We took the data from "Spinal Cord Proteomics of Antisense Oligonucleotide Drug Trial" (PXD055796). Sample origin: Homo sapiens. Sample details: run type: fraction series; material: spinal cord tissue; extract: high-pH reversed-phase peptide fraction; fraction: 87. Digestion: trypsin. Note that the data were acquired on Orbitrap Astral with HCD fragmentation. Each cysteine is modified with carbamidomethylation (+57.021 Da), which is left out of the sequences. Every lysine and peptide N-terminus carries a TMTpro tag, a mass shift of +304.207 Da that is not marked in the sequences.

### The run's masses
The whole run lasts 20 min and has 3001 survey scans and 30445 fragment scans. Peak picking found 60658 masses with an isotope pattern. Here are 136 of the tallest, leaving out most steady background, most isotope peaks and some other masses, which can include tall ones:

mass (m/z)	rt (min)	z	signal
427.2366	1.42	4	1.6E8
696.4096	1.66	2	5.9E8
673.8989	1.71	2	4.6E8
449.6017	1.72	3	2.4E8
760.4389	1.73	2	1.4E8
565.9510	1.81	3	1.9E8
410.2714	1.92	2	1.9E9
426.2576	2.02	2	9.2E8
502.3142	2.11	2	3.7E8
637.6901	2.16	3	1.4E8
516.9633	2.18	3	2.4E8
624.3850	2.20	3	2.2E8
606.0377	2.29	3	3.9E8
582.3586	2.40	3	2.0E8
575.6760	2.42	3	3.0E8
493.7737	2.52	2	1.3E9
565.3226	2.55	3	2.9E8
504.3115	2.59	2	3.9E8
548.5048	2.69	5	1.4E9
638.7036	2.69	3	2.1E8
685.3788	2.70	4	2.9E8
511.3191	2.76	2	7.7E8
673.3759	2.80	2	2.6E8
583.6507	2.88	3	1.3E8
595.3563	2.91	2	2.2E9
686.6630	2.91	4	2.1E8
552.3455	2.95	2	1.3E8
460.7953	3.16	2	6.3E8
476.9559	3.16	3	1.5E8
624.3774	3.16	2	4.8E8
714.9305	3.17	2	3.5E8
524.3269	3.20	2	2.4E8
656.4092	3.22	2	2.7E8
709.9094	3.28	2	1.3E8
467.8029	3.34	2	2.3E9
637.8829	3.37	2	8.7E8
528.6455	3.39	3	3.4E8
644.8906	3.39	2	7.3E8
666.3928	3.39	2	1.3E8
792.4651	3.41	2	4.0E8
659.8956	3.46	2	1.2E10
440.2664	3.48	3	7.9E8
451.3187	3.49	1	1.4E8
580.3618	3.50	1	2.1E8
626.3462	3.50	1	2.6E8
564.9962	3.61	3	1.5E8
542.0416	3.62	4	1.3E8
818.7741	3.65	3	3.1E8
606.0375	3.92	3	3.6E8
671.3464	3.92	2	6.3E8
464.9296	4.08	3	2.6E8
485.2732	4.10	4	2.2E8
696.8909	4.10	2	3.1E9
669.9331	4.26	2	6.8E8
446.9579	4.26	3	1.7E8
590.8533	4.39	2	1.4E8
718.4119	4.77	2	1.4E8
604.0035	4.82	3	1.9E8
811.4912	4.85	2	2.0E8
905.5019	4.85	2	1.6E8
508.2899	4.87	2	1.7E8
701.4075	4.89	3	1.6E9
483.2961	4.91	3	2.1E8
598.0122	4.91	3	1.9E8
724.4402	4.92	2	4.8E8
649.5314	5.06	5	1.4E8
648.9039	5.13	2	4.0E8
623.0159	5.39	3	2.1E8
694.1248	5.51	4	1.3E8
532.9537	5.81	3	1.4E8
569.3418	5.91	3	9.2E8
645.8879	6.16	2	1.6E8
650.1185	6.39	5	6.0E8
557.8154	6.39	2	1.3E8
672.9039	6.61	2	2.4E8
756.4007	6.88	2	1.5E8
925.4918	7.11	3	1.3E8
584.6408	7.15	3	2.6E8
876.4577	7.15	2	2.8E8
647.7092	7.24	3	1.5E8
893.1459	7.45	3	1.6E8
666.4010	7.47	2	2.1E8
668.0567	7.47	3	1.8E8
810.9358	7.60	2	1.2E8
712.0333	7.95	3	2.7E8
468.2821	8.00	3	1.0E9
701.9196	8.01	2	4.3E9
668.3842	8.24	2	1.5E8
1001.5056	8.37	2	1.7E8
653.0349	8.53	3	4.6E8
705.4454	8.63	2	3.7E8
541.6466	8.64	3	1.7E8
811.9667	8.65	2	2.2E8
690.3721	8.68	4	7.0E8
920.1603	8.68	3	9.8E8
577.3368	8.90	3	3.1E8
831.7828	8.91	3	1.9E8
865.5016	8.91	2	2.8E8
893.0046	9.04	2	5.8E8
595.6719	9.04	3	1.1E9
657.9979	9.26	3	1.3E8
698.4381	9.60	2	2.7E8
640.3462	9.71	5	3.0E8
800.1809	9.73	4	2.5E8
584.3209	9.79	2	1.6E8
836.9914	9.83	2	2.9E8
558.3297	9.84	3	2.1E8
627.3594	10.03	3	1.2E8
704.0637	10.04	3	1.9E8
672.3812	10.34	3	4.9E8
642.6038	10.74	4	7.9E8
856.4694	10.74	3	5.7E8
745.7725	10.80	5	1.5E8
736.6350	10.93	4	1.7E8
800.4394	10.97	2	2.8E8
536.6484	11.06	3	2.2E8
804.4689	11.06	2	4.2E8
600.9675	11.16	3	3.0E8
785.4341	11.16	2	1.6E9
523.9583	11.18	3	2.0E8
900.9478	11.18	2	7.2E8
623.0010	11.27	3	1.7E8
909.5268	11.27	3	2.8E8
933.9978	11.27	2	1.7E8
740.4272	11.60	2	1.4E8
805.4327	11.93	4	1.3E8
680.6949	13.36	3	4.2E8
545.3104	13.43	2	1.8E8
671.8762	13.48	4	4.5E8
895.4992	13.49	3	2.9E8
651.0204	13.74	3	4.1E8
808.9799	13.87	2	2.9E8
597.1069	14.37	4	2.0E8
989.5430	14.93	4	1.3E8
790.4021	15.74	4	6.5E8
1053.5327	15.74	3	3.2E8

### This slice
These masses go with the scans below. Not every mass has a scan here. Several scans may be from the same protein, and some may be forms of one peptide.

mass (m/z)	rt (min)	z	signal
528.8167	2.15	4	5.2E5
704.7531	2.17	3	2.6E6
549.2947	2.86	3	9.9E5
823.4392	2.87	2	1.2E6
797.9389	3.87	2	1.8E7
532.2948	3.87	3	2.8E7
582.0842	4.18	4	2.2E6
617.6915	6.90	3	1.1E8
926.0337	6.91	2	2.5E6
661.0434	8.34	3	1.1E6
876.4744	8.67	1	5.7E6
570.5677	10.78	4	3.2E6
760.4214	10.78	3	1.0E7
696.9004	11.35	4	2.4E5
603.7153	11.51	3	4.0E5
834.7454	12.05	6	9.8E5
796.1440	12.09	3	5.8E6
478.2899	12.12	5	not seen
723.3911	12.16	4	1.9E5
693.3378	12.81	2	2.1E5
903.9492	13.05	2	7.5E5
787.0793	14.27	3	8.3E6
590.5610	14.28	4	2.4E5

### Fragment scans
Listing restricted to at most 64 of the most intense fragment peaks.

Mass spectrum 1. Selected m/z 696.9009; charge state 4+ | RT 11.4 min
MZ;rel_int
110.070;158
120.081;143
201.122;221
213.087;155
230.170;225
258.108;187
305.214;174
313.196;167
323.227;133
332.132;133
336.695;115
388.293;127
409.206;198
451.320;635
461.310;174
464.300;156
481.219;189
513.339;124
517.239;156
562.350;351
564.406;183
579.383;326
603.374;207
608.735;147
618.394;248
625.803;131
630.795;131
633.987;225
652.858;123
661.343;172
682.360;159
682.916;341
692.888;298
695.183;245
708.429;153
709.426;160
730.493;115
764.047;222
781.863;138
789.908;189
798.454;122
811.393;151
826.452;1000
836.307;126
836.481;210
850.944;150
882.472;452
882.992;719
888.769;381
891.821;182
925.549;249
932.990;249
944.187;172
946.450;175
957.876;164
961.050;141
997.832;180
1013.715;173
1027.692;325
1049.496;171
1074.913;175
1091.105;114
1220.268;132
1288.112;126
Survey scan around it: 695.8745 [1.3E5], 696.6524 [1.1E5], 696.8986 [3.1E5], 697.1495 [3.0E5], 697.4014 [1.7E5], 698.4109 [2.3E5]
Peak assignments: 826.452 b14++, 882.992 b15++, 451.320 y1, 562.350 y2-NH3, 682.916 b11++, 579.383 y2, 1027.692 b8, 618.394 b10++, 836.481 y4, 603.374 b4, 305.214 cleaved tag, 110.070 immonium H, 708.429 y3
Peptide matches:
#1 GLGAVILVHAEN[Deamidated]GDLIAQEQK (0.95)
Source protein: Dihydropyrimidinase-related protein 1 (CRMP1, Q14194)

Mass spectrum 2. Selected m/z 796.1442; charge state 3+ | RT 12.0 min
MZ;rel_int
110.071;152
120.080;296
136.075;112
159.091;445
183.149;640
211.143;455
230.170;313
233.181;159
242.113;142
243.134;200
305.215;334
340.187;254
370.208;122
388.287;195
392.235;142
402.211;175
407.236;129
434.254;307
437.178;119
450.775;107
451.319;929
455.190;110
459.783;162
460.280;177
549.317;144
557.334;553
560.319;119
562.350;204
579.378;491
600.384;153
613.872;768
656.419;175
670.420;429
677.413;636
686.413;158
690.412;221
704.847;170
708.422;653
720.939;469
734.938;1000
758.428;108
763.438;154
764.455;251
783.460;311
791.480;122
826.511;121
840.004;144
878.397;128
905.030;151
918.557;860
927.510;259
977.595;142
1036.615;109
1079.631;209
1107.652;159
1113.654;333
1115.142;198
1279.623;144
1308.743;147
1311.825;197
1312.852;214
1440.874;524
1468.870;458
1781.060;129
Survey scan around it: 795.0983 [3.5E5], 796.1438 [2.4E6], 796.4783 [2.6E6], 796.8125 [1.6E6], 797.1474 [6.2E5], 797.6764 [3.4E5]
Peak assignments: 734.938 b10++, 451.319 y1, 918.557 y5, 613.872 b8++, 708.422 y3, 183.149 internal PI-CO, 557.334 b7++, 1440.874 a10, 579.378 y2, 1468.870 b10, 211.143 internal PI, 670.420 b9++, 305.215 cleaved tag, 1113.654 b7, 783.460 b11++, 434.254 b1, 340.187 internal LEP, 690.412 y3-H2O, 562.350 y2-NH3, 243.134 internal LE, 459.783 y5++, 686.413 b3-NH3, 840.004 b12++, 392.235 b4-NH3++, 450.775 y5-H2O++
Peptide matches:
#1 EIRPALELLEPIEQK (0.99)
Source protein: Rab GDP dissociation inhibitor beta (GDI2, P50395)

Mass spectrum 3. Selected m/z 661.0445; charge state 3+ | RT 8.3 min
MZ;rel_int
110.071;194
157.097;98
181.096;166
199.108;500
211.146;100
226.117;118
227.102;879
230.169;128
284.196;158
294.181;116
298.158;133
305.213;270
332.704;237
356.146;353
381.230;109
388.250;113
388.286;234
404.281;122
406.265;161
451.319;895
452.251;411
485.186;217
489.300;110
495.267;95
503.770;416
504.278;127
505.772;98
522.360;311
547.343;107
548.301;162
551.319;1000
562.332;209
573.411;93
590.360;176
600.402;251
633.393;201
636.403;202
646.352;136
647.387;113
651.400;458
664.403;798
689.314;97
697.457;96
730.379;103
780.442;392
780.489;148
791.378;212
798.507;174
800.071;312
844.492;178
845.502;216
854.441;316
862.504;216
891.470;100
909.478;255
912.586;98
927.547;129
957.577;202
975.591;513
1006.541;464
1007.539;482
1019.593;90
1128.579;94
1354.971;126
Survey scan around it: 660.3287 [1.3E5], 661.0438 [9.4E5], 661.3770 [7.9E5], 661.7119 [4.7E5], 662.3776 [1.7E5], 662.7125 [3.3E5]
Peak assignments: 551.319 b2, 451.319 y1, 227.102 internal PE, 664.403 b3, 975.591 b6, 199.108 internal PT, 1007.539 y6 isotope, 1006.541 y6, 651.400 y3, 503.770 y6++, 452.251 b1, 780.442 y4, 356.146 internal PEE, 522.360 y2, 305.213 cleaved tag, 909.478 y5, 600.402 b3-CH4SO, 485.186 internal PEEE, 862.504 b5, 636.403 a3, 957.577 b6-H2O, 633.393 y3-H2O, 844.492 b5-H2O, 798.507 b5-CH4SO, 181.096 internal PT-H2O, 211.146 internal LP, 891.470 y5-H2O, 697.457 b4-CH4SO, 495.267 y6-NH3++
Peptide matches:
#1 M[Oxidation]VLPTIPEEEAK (0.99)
Source protein: Peroxiredoxin-6 (PRDX6, P30041)

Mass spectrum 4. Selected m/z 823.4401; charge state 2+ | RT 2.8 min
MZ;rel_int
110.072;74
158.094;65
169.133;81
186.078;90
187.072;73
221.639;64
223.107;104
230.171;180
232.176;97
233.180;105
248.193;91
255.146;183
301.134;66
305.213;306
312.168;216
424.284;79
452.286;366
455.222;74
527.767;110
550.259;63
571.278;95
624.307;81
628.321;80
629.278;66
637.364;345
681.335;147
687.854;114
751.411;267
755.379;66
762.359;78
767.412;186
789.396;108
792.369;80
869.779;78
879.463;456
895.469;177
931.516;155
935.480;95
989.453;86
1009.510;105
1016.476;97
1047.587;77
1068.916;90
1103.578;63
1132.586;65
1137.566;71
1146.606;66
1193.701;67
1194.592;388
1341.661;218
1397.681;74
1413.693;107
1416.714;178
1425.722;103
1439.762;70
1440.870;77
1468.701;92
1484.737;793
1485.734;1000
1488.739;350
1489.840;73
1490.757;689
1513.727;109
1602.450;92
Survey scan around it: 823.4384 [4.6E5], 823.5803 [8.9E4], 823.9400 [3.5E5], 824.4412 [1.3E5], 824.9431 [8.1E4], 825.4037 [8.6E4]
Peak assignments: 879.463 b7, 1194.592 y14, 452.286 b1, 637.364 b3, 305.213 cleaved tag, 751.411 b5, 312.168 y3-NH3, 767.412 y8, 255.146 y2-NH3, 895.469 y10, 1009.510 y12, 935.480 y11-NH3, 424.284 a1, 1137.566 y13, 158.094 y1-NH3, 1132.586 b10
Peptide matches:
#1 FGQGGAGPVGGQGPR (0.90)
Source protein: Splicing factor, proline- and glutamine-rich (SFPQ, P23246)

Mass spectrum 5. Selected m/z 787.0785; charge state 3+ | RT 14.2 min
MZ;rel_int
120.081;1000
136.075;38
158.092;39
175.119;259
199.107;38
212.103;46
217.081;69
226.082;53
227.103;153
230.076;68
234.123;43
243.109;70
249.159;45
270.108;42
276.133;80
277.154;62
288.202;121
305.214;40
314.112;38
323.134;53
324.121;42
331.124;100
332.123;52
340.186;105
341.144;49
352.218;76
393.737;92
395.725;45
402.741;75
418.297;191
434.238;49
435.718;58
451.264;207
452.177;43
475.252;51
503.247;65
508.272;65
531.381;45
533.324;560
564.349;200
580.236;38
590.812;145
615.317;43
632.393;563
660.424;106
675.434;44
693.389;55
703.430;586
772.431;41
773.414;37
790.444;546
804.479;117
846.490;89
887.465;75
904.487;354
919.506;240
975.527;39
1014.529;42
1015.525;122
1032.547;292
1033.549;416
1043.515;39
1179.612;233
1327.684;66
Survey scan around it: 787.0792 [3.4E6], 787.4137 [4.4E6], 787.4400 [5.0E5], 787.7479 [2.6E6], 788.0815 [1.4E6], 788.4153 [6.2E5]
Peak assignments: 120.081 immonium F, 703.430 b4, 632.393 b3, 533.324 b2, 790.444 y6, 1033.549 b7, 904.487 y7, 1032.547 y8, 175.119 y1, 919.506 b6, 1179.612 y9, 451.264 y3, 564.349 y4, 418.297 b1, 227.103 internal PE, 288.202 y2, 804.479 b5, 340.186 internal PEL, 331.124 internal TDN, 276.133 internal FQ, 887.465 y7-NH3, 243.109 internal QN, 217.081 internal TD, 230.076 internal DN, 1327.684 b9, 503.247 internal PELY, 277.154 internal LY, 693.389 y5, 323.134 internal NPE-H2O, 434.238 y3-NH3, 341.144 internal NPE, 212.103 internal NP, 395.725 y6++, 249.159 internal LY-CO, 675.434 a4, 1014.529 y8-H2O, 772.431 y6-H2O, 305.214 cleaved tag, 158.092 y1-NH3, 199.107 internal PE-CO, 136.075 immonium Y, 773.414 y6-NH3
Peptide matches:
#1 LDVATDNFFQNPELYIR (0.99)
Source protein: DCN1-like protein 1 (DCUN1D1, Q96GG9)

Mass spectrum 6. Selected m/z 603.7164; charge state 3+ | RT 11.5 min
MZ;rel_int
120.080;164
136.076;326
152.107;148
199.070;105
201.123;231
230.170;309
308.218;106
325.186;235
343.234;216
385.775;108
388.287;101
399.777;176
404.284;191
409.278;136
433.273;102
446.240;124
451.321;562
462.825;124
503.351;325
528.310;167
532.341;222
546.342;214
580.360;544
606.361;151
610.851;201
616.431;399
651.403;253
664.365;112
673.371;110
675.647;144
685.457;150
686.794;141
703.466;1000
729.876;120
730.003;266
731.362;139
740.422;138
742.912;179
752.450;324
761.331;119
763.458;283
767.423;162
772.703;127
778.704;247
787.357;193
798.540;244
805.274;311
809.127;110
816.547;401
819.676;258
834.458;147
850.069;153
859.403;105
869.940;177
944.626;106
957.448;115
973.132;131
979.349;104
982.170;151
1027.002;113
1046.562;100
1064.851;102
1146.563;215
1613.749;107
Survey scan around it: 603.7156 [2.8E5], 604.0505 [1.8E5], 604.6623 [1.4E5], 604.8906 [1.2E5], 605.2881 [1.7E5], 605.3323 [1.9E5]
Peak assignments: 703.466 b4, 451.321 y1, 580.360 y2, 816.547 b5, 616.431 b3, 503.351 b2, 752.450 y4, 651.403 y3, 798.540 b5-H2O, 404.284 b1, 685.457 b4-H2O, 944.626 b6, 433.273 y5++
Peptide matches:
#1 VVISLQLTAEK (0.99)
Source protein: Peroxiredoxin-6 (PRDX6, P30041)

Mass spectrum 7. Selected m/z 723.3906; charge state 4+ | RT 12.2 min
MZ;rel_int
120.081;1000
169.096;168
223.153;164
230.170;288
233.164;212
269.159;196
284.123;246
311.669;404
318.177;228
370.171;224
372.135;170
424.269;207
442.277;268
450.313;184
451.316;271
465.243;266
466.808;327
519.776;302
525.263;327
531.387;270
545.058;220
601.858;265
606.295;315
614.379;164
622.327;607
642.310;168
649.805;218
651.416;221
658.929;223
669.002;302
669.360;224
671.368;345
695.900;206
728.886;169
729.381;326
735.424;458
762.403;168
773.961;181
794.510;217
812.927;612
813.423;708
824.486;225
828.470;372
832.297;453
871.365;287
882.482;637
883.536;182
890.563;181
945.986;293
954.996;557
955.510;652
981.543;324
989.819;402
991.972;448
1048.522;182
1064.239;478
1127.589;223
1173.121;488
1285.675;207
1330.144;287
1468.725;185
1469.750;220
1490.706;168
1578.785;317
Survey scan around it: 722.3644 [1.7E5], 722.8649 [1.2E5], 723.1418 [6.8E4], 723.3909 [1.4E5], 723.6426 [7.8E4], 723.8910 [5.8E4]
Peak assignments: no ion series assigned
Peptide matches: unknown

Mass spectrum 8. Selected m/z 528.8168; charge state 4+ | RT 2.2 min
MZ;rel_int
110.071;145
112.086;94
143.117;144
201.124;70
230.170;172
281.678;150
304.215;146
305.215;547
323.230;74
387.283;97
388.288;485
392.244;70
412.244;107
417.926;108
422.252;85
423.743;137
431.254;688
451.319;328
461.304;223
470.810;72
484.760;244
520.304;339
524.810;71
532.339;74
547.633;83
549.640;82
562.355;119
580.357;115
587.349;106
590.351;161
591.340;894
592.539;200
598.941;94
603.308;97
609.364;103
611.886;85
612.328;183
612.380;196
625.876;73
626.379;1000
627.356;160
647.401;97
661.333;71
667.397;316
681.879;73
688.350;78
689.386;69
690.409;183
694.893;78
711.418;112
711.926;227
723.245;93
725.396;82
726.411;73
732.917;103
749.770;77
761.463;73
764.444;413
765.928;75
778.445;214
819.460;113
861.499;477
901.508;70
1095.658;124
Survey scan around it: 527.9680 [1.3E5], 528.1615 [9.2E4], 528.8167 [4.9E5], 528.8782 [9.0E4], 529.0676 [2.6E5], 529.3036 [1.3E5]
Peak assignments: 626.379 b6++, 591.340 b3, 431.254 y5++, 305.215 cleaved tag, 861.499 y5, 764.444 y4, 520.304 b2, 451.319 y1, 667.397 y3, 711.926 y7++, 690.409 b4, 281.678 y2-H2O++, 562.355 y2-H2O, 580.357 y2, 819.460 b5, 647.401 y6++, 422.252 y5-H2O++, 761.463 y8++, 392.244 b1
Peptide matches:
#1 SQAVEKPPSEK (0.99)
Source protein: Centromere protein V (CENPV, Q7Z7K6)

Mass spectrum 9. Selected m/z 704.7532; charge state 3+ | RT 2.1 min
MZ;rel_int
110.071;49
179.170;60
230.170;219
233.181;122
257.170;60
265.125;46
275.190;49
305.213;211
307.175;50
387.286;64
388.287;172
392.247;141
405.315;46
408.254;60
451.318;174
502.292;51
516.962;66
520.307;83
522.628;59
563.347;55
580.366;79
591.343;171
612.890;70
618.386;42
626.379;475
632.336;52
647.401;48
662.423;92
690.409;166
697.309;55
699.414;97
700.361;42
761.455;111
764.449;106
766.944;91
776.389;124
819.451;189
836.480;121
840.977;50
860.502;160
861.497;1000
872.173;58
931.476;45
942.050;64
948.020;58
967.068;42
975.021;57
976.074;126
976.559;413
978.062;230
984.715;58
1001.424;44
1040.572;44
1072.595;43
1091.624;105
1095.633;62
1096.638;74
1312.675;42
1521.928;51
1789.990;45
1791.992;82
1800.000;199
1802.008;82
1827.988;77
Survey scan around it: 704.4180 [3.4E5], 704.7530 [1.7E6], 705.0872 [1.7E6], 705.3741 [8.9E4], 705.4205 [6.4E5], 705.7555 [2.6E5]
Same neutral mass as scan 8, at another charge and at about the same time. The peaks in common include that scan's b5, b6++, y1, y2, y4, y5, y6++ and y8++.
Peak assignments: 861.497 y5, 626.379 b6++, 305.213 cleaved tag, 819.451 b5, 451.318 y1, 591.343 b3, 690.409 b4, 392.247 b1, 761.455 y8++, 764.449 y4, 766.944 b9++, 520.307 b2, 580.366 y2, 563.347 a3, 502.292 b2-H2O, 1521.928 y8, 647.401 y6++
Peptide matches:
#1 SQAVEKPPSEK (0.99)
Source protein: Centromere protein V (CENPV, Q7Z7K6)

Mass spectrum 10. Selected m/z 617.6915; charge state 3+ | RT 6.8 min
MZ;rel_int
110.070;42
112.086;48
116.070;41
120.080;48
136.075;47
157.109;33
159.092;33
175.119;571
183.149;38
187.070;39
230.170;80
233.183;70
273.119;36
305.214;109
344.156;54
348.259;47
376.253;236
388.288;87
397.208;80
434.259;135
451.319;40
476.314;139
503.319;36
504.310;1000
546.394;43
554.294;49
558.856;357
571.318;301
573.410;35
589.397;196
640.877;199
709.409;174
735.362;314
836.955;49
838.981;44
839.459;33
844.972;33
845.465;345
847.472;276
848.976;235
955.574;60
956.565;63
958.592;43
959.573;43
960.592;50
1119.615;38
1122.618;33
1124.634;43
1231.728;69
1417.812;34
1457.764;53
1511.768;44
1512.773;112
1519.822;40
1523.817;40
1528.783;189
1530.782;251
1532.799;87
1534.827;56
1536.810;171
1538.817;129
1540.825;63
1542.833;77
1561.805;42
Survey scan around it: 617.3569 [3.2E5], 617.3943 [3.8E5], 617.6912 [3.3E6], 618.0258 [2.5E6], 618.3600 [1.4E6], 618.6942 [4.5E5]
Peak assignments: 175.119 y1, 558.856 y7++, 735.362 b3, 571.318 y5, 640.877 b5++, 709.409 y9++, 434.259 b1, 305.214 cleaved tag, 397.208 internal PIAD, 1231.728 y8, 344.156 y3-NH3, 554.294 y5-NH3, 112.086 immonium R-NH3, 838.981 b9++, 273.119 y2-NH3, 1417.812 y9, 159.092 immonium W, 157.109 y1-H2O
Peptide matches:
#1 EWDLKPIADR (0.99)
Source protein: Delta-1-pyrroline-5-carboxylate dehydrogenase, mitochondrial (ALDH4A1, P30038)

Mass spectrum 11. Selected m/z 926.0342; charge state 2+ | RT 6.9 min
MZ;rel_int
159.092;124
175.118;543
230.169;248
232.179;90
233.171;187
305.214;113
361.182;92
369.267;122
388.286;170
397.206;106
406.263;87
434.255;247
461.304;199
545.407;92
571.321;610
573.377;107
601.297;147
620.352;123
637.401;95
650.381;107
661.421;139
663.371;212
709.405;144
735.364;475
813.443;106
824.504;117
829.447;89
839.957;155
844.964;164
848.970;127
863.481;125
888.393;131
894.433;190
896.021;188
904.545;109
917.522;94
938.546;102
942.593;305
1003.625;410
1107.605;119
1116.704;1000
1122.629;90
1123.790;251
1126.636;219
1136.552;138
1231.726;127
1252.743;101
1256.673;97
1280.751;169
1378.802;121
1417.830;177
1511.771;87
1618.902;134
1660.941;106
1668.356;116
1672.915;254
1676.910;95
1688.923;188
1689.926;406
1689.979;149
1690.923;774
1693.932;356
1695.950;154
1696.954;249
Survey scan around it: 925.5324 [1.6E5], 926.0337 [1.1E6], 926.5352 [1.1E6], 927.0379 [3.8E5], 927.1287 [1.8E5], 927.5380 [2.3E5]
The same neutral mass as scan 10, in a different charge state and at about the same time. The peaks in common include scan 10's b1, b3, y1, y5, y8, y9 and y9++.
Peak assignments: 1116.704 y7, 571.321 y5, 175.118 y1, 735.364 b3, 1003.625 y6, 434.255 b1, 1417.830 y9, 1280.751 b5, 709.405 y9++, 661.421 internal DLK, 1231.726 y8, 159.092 immonium W, 305.214 cleaved tag, 397.206 internal PIAD, 917.522 precursor-NH3++, 361.182 y3, 406.263 a1
Peptide matches:
#1 EWDLKPIADR (0.99)
Source protein: Delta-1-pyrroline-5-carboxylate dehydrogenase, mitochondrial (ALDH4A1, P30038)

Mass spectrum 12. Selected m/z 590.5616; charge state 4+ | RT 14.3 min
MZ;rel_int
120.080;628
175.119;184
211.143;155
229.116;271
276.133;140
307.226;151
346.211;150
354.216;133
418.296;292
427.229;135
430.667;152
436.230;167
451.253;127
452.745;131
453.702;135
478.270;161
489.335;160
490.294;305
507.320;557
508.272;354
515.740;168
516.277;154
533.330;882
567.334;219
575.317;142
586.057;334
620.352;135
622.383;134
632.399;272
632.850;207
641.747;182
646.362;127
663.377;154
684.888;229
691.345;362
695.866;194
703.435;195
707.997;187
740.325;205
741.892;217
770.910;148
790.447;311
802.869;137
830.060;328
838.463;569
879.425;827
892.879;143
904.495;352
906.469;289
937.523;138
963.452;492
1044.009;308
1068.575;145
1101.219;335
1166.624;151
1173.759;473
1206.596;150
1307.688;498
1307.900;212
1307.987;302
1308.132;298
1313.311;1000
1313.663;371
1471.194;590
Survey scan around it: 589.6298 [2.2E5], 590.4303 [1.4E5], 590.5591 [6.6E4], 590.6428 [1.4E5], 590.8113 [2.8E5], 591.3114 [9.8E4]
The same neutral mass as scan 5, in a different charge state and at about the same time. The peaks in common include scan 5's b1, b2, b3, b4, y1, y6 and y7.
Peak assignments: 533.330 b2, 120.080 immonium F, 508.272 y8-NH3++, 904.495 y7, 586.057 precursor-H2O++++, 790.447 y6, 418.296 b1, 632.399 b3, 703.435 b4, 175.119 y1, 452.745 y7++
Peptide matches:
#1 LDVATDNFFQNPELYIR (0.90)
Source protein: DCN1-like protein 1 (DCUN1D1, Q96GG9)

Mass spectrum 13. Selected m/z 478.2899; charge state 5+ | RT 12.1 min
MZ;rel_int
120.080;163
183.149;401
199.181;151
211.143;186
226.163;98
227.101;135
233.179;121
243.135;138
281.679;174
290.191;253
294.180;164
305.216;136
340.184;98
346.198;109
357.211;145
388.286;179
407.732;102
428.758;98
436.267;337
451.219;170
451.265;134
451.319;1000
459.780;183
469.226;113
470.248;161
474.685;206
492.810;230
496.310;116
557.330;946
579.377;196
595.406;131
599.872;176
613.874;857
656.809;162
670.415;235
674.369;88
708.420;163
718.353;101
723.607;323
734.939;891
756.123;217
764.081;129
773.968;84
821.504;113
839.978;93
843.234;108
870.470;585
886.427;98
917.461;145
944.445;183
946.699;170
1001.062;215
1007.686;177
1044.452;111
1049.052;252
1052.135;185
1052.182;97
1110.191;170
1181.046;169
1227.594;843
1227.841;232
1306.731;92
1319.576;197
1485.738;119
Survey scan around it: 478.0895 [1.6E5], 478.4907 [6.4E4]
Peak assignments: 451.319 y1, 557.330 b7++, 734.939 b10++, 613.874 b8++, 183.149 internal PI-CO, 436.267 b5++, 290.191 y2++, 670.415 b9++, 492.810 b6++, 474.685 precursor-NH3^5, 579.377 y2, 211.143 internal PI, 459.780 y5++, 281.679 y2-NH3++, 708.420 y3, 243.135 internal LE, 305.216 cleaved tag, 227.101 internal EP, 451.265 y5-NH3++, 469.226 internal EPIE, 821.504 y4, 346.198 y3-NH3++, 226.163 y1++, 340.184 internal LEP
Peptide matches:
#1 EIRPALELLEPIEQK as its M+1 isotope (0.99)
Source protein: Rab GDP dissociation inhibitor beta (GDI2, P50395)

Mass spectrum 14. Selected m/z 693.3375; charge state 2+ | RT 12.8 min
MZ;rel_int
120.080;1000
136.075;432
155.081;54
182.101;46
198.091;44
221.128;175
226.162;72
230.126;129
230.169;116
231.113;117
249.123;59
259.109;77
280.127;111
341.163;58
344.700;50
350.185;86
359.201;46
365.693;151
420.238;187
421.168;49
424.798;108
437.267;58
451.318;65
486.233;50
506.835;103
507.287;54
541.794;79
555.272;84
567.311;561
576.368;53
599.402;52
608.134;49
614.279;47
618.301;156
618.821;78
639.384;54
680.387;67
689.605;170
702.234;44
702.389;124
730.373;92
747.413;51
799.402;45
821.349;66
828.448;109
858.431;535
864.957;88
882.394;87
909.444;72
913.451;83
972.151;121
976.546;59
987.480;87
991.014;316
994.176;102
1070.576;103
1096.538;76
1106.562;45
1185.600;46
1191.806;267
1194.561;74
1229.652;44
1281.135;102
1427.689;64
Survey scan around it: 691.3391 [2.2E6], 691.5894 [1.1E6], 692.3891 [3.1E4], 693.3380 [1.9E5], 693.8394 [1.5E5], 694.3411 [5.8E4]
Peak assignments: 120.080 immonium F, 567.311 b2, 858.431 b4, 136.075 immonium Y, 420.238 b1, 221.128 internal FT-CO, 702.389 a3, 231.113 internal FT-H2O, 280.127 y2, 730.373 b3, 987.480 b5-H2O, 249.123 internal FT, 1106.562 b6
Peptide matches:
#1 DFYQFTFN (0.90)
Source protein: DCN1-like protein 1 (DCUN1D1, Q96GG9)

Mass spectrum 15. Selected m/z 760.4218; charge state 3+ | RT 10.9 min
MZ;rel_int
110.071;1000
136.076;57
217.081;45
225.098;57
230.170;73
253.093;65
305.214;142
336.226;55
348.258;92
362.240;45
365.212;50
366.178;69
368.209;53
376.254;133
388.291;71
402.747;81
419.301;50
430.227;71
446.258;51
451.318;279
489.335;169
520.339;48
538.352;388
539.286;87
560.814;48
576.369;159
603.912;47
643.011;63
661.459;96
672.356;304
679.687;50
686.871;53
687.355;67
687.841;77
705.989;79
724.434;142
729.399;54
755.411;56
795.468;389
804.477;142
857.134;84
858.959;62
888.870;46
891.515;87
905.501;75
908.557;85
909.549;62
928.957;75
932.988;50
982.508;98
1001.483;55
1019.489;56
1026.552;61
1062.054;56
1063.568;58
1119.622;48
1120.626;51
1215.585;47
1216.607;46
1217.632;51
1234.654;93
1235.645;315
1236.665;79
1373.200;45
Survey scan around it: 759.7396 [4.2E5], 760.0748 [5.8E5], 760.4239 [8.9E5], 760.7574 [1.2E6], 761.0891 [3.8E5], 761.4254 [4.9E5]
Peak assignments: 110.071 immonium H, 795.468 y4, 538.352 y2, 451.318 y1, 489.335 b2, 576.369 b3, 724.434 y3, 804.477 b5, 305.214 cleaved tag, 376.254 b1, 1234.654 b9, 348.258 a1, 891.515 b6, 908.557 y5, 366.178 internal DHL, 253.093 internal DH, 225.098 internal DH-CO, 729.399 y10-H2O++, 1120.626 b8 isotope, 1119.622 b8, 520.339 y2-H2O
Peptide matches:
#1 ALSIDSVEDHLAWSK (0.99)
Source protein: Peroxiredoxin-6 (PRDX6, P30041)

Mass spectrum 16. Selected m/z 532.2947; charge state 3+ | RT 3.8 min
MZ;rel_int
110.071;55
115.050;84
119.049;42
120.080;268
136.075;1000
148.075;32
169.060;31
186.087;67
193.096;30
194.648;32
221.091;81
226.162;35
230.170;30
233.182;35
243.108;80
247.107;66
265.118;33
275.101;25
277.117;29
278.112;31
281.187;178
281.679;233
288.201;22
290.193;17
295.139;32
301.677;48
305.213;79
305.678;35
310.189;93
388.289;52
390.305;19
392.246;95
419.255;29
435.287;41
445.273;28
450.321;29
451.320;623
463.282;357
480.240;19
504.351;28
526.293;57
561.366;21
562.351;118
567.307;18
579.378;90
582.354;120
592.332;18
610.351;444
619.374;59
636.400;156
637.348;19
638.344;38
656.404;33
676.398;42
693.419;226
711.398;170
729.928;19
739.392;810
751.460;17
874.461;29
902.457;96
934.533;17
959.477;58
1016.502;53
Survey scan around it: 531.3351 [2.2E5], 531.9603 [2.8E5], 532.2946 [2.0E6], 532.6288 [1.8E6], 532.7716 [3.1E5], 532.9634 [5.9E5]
Peak assignments: 136.075 immonium Y, 739.392 b4, 451.320 y1, 610.351 b3, 463.282 b2, 120.080 immonium F, 281.679 y2-NH3++, 693.419 y4, 711.398 a4, 636.400 y3, 582.354 a3, 562.351 y2-NH3, 902.457 b5, 392.246 b1, 310.189 y3-NH3++, 579.378 y2, 115.050 internal GG, 221.091 internal YG, 243.108 internal GGQ, 305.213 cleaved tag, 186.087 internal GQ, 619.374 y3-NH3, 959.477 b6, 526.293 precursor-H2O+++, 1016.502 b7, 676.398 y4-NH3, 435.287 a2, 226.162 y1++, 278.112 internal YGG, 193.096 internal YG-CO, 874.461 a5, 277.117 internal FE, 445.273 b2-H2O, 561.366 y2-H2O, 290.193 y2++
Peptide matches:
#1 SAFEYGGQK (0.99)
Source protein: Delta-1-pyrroline-5-carboxylate dehydrogenase, mitochondrial (ALDH4A1, P30038)

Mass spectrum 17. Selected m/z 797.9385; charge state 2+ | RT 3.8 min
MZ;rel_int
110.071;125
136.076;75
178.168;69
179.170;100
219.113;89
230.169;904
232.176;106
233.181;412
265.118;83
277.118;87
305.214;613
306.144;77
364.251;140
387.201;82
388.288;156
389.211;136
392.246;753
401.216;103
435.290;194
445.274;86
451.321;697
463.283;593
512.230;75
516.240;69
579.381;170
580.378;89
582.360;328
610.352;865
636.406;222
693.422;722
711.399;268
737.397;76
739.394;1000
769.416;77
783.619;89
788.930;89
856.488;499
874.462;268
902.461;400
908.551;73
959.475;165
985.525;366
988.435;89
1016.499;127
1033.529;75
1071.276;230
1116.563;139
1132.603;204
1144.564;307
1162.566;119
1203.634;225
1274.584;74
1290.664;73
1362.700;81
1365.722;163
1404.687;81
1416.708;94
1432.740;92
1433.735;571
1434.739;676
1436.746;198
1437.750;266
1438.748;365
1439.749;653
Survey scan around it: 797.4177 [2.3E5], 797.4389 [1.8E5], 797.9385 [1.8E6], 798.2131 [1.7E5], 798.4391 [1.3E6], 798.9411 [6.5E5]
The same neutral mass as scan 16, in a different charge state and at about the same time. Shared peaks include scan 16's b4, b5, b6, b7, y1, y2, y3 and y4.
Peak assignments: 739.394 b4, 610.352 b3, 392.246 b1, 693.422 y4, 451.321 y1, 305.214 cleaved tag, 463.283 b2, 856.488 y5, 902.461 b5, 985.525 y6, 582.360 a3, 1144.564 b8, 874.462 a5, 711.399 a4, 1203.634 y8, 636.406 y3, 1132.603 y7, 435.290 a2, 579.381 y2, 959.475 b6, 364.251 a1, 1116.563 a8, 1016.499 b7, 788.930 precursor-H2O++, 219.113 internal AF, 277.118 internal FE, 445.274 b2-H2O, 136.076 immonium Y
Peptide matches:
#1 SAFEYGGQK (0.99)
Source protein: Delta-1-pyrroline-5-carboxylate dehydrogenase, mitochondrial (ALDH4A1, P30038)

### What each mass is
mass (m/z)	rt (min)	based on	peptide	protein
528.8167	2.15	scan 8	SQAVEKPPSEK	CENPV
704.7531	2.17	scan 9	SQAVEKPPSEK	CENPV
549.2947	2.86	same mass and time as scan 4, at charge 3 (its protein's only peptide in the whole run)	FGQGGAGPVGGQGPR	SFPQ (rests on one peptide)
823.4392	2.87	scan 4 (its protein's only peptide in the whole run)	FGQGGAGPVGGQGPR	SFPQ (rests on one peptide)
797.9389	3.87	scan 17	SAFEYGGQK	ALDH4A1
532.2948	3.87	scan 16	SAFEYGGQK	ALDH4A1
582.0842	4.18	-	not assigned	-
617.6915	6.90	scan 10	EWDLKPIADR	ALDH4A1
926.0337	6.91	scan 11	EWDLKPIADR	ALDH4A1
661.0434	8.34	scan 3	M[Oxidation]VLPTIPEEEAK	PRDX6
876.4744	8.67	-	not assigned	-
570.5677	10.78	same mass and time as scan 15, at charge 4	ALSIDSVEDHLAWSK	PRDX6
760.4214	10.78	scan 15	ALSIDSVEDHLAWSK	PRDX6
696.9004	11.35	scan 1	GLGAVILVHAEN[Deamidated]GDLIAQEQK	CRMP1
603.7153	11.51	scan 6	VVISLQLTAEK	PRDX6
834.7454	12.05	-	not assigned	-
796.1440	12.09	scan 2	EIRPALELLEPIEQK	GDI2
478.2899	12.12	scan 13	EIRPALELLEPIEQK as its M+1 isotope	GDI2
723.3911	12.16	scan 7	not assigned	-
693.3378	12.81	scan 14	DFYQFTFN	DCUN1D1
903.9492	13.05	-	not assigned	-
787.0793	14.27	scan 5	LDVATDNFFQNPELYIR	DCUN1D1
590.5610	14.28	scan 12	LDVATDNFFQNPELYIR	DCUN1D1

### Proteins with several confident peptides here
- Scans 3, 6 and 15: 3 peptides of Peroxiredoxin-6 (PRDX6, P30041). These scans cover residues 70-84, 163-173 and 188-199 of its 224 residues.
- Scans 5, 12 and 14: 2 peptides of DCN1-like protein 1 (DCUN1D1, Q96GG9). These scans cover residues 37-53 and 156-163 of its 259 residues.
- Scans 10, 11, 16 and 17: 2 peptides of Delta-1-pyrroline-5-carboxylate dehydrogenase, mitochondrial (ALDH4A1, P30038). These scans cover residues 115-124 and 339-347 of its 563 residues.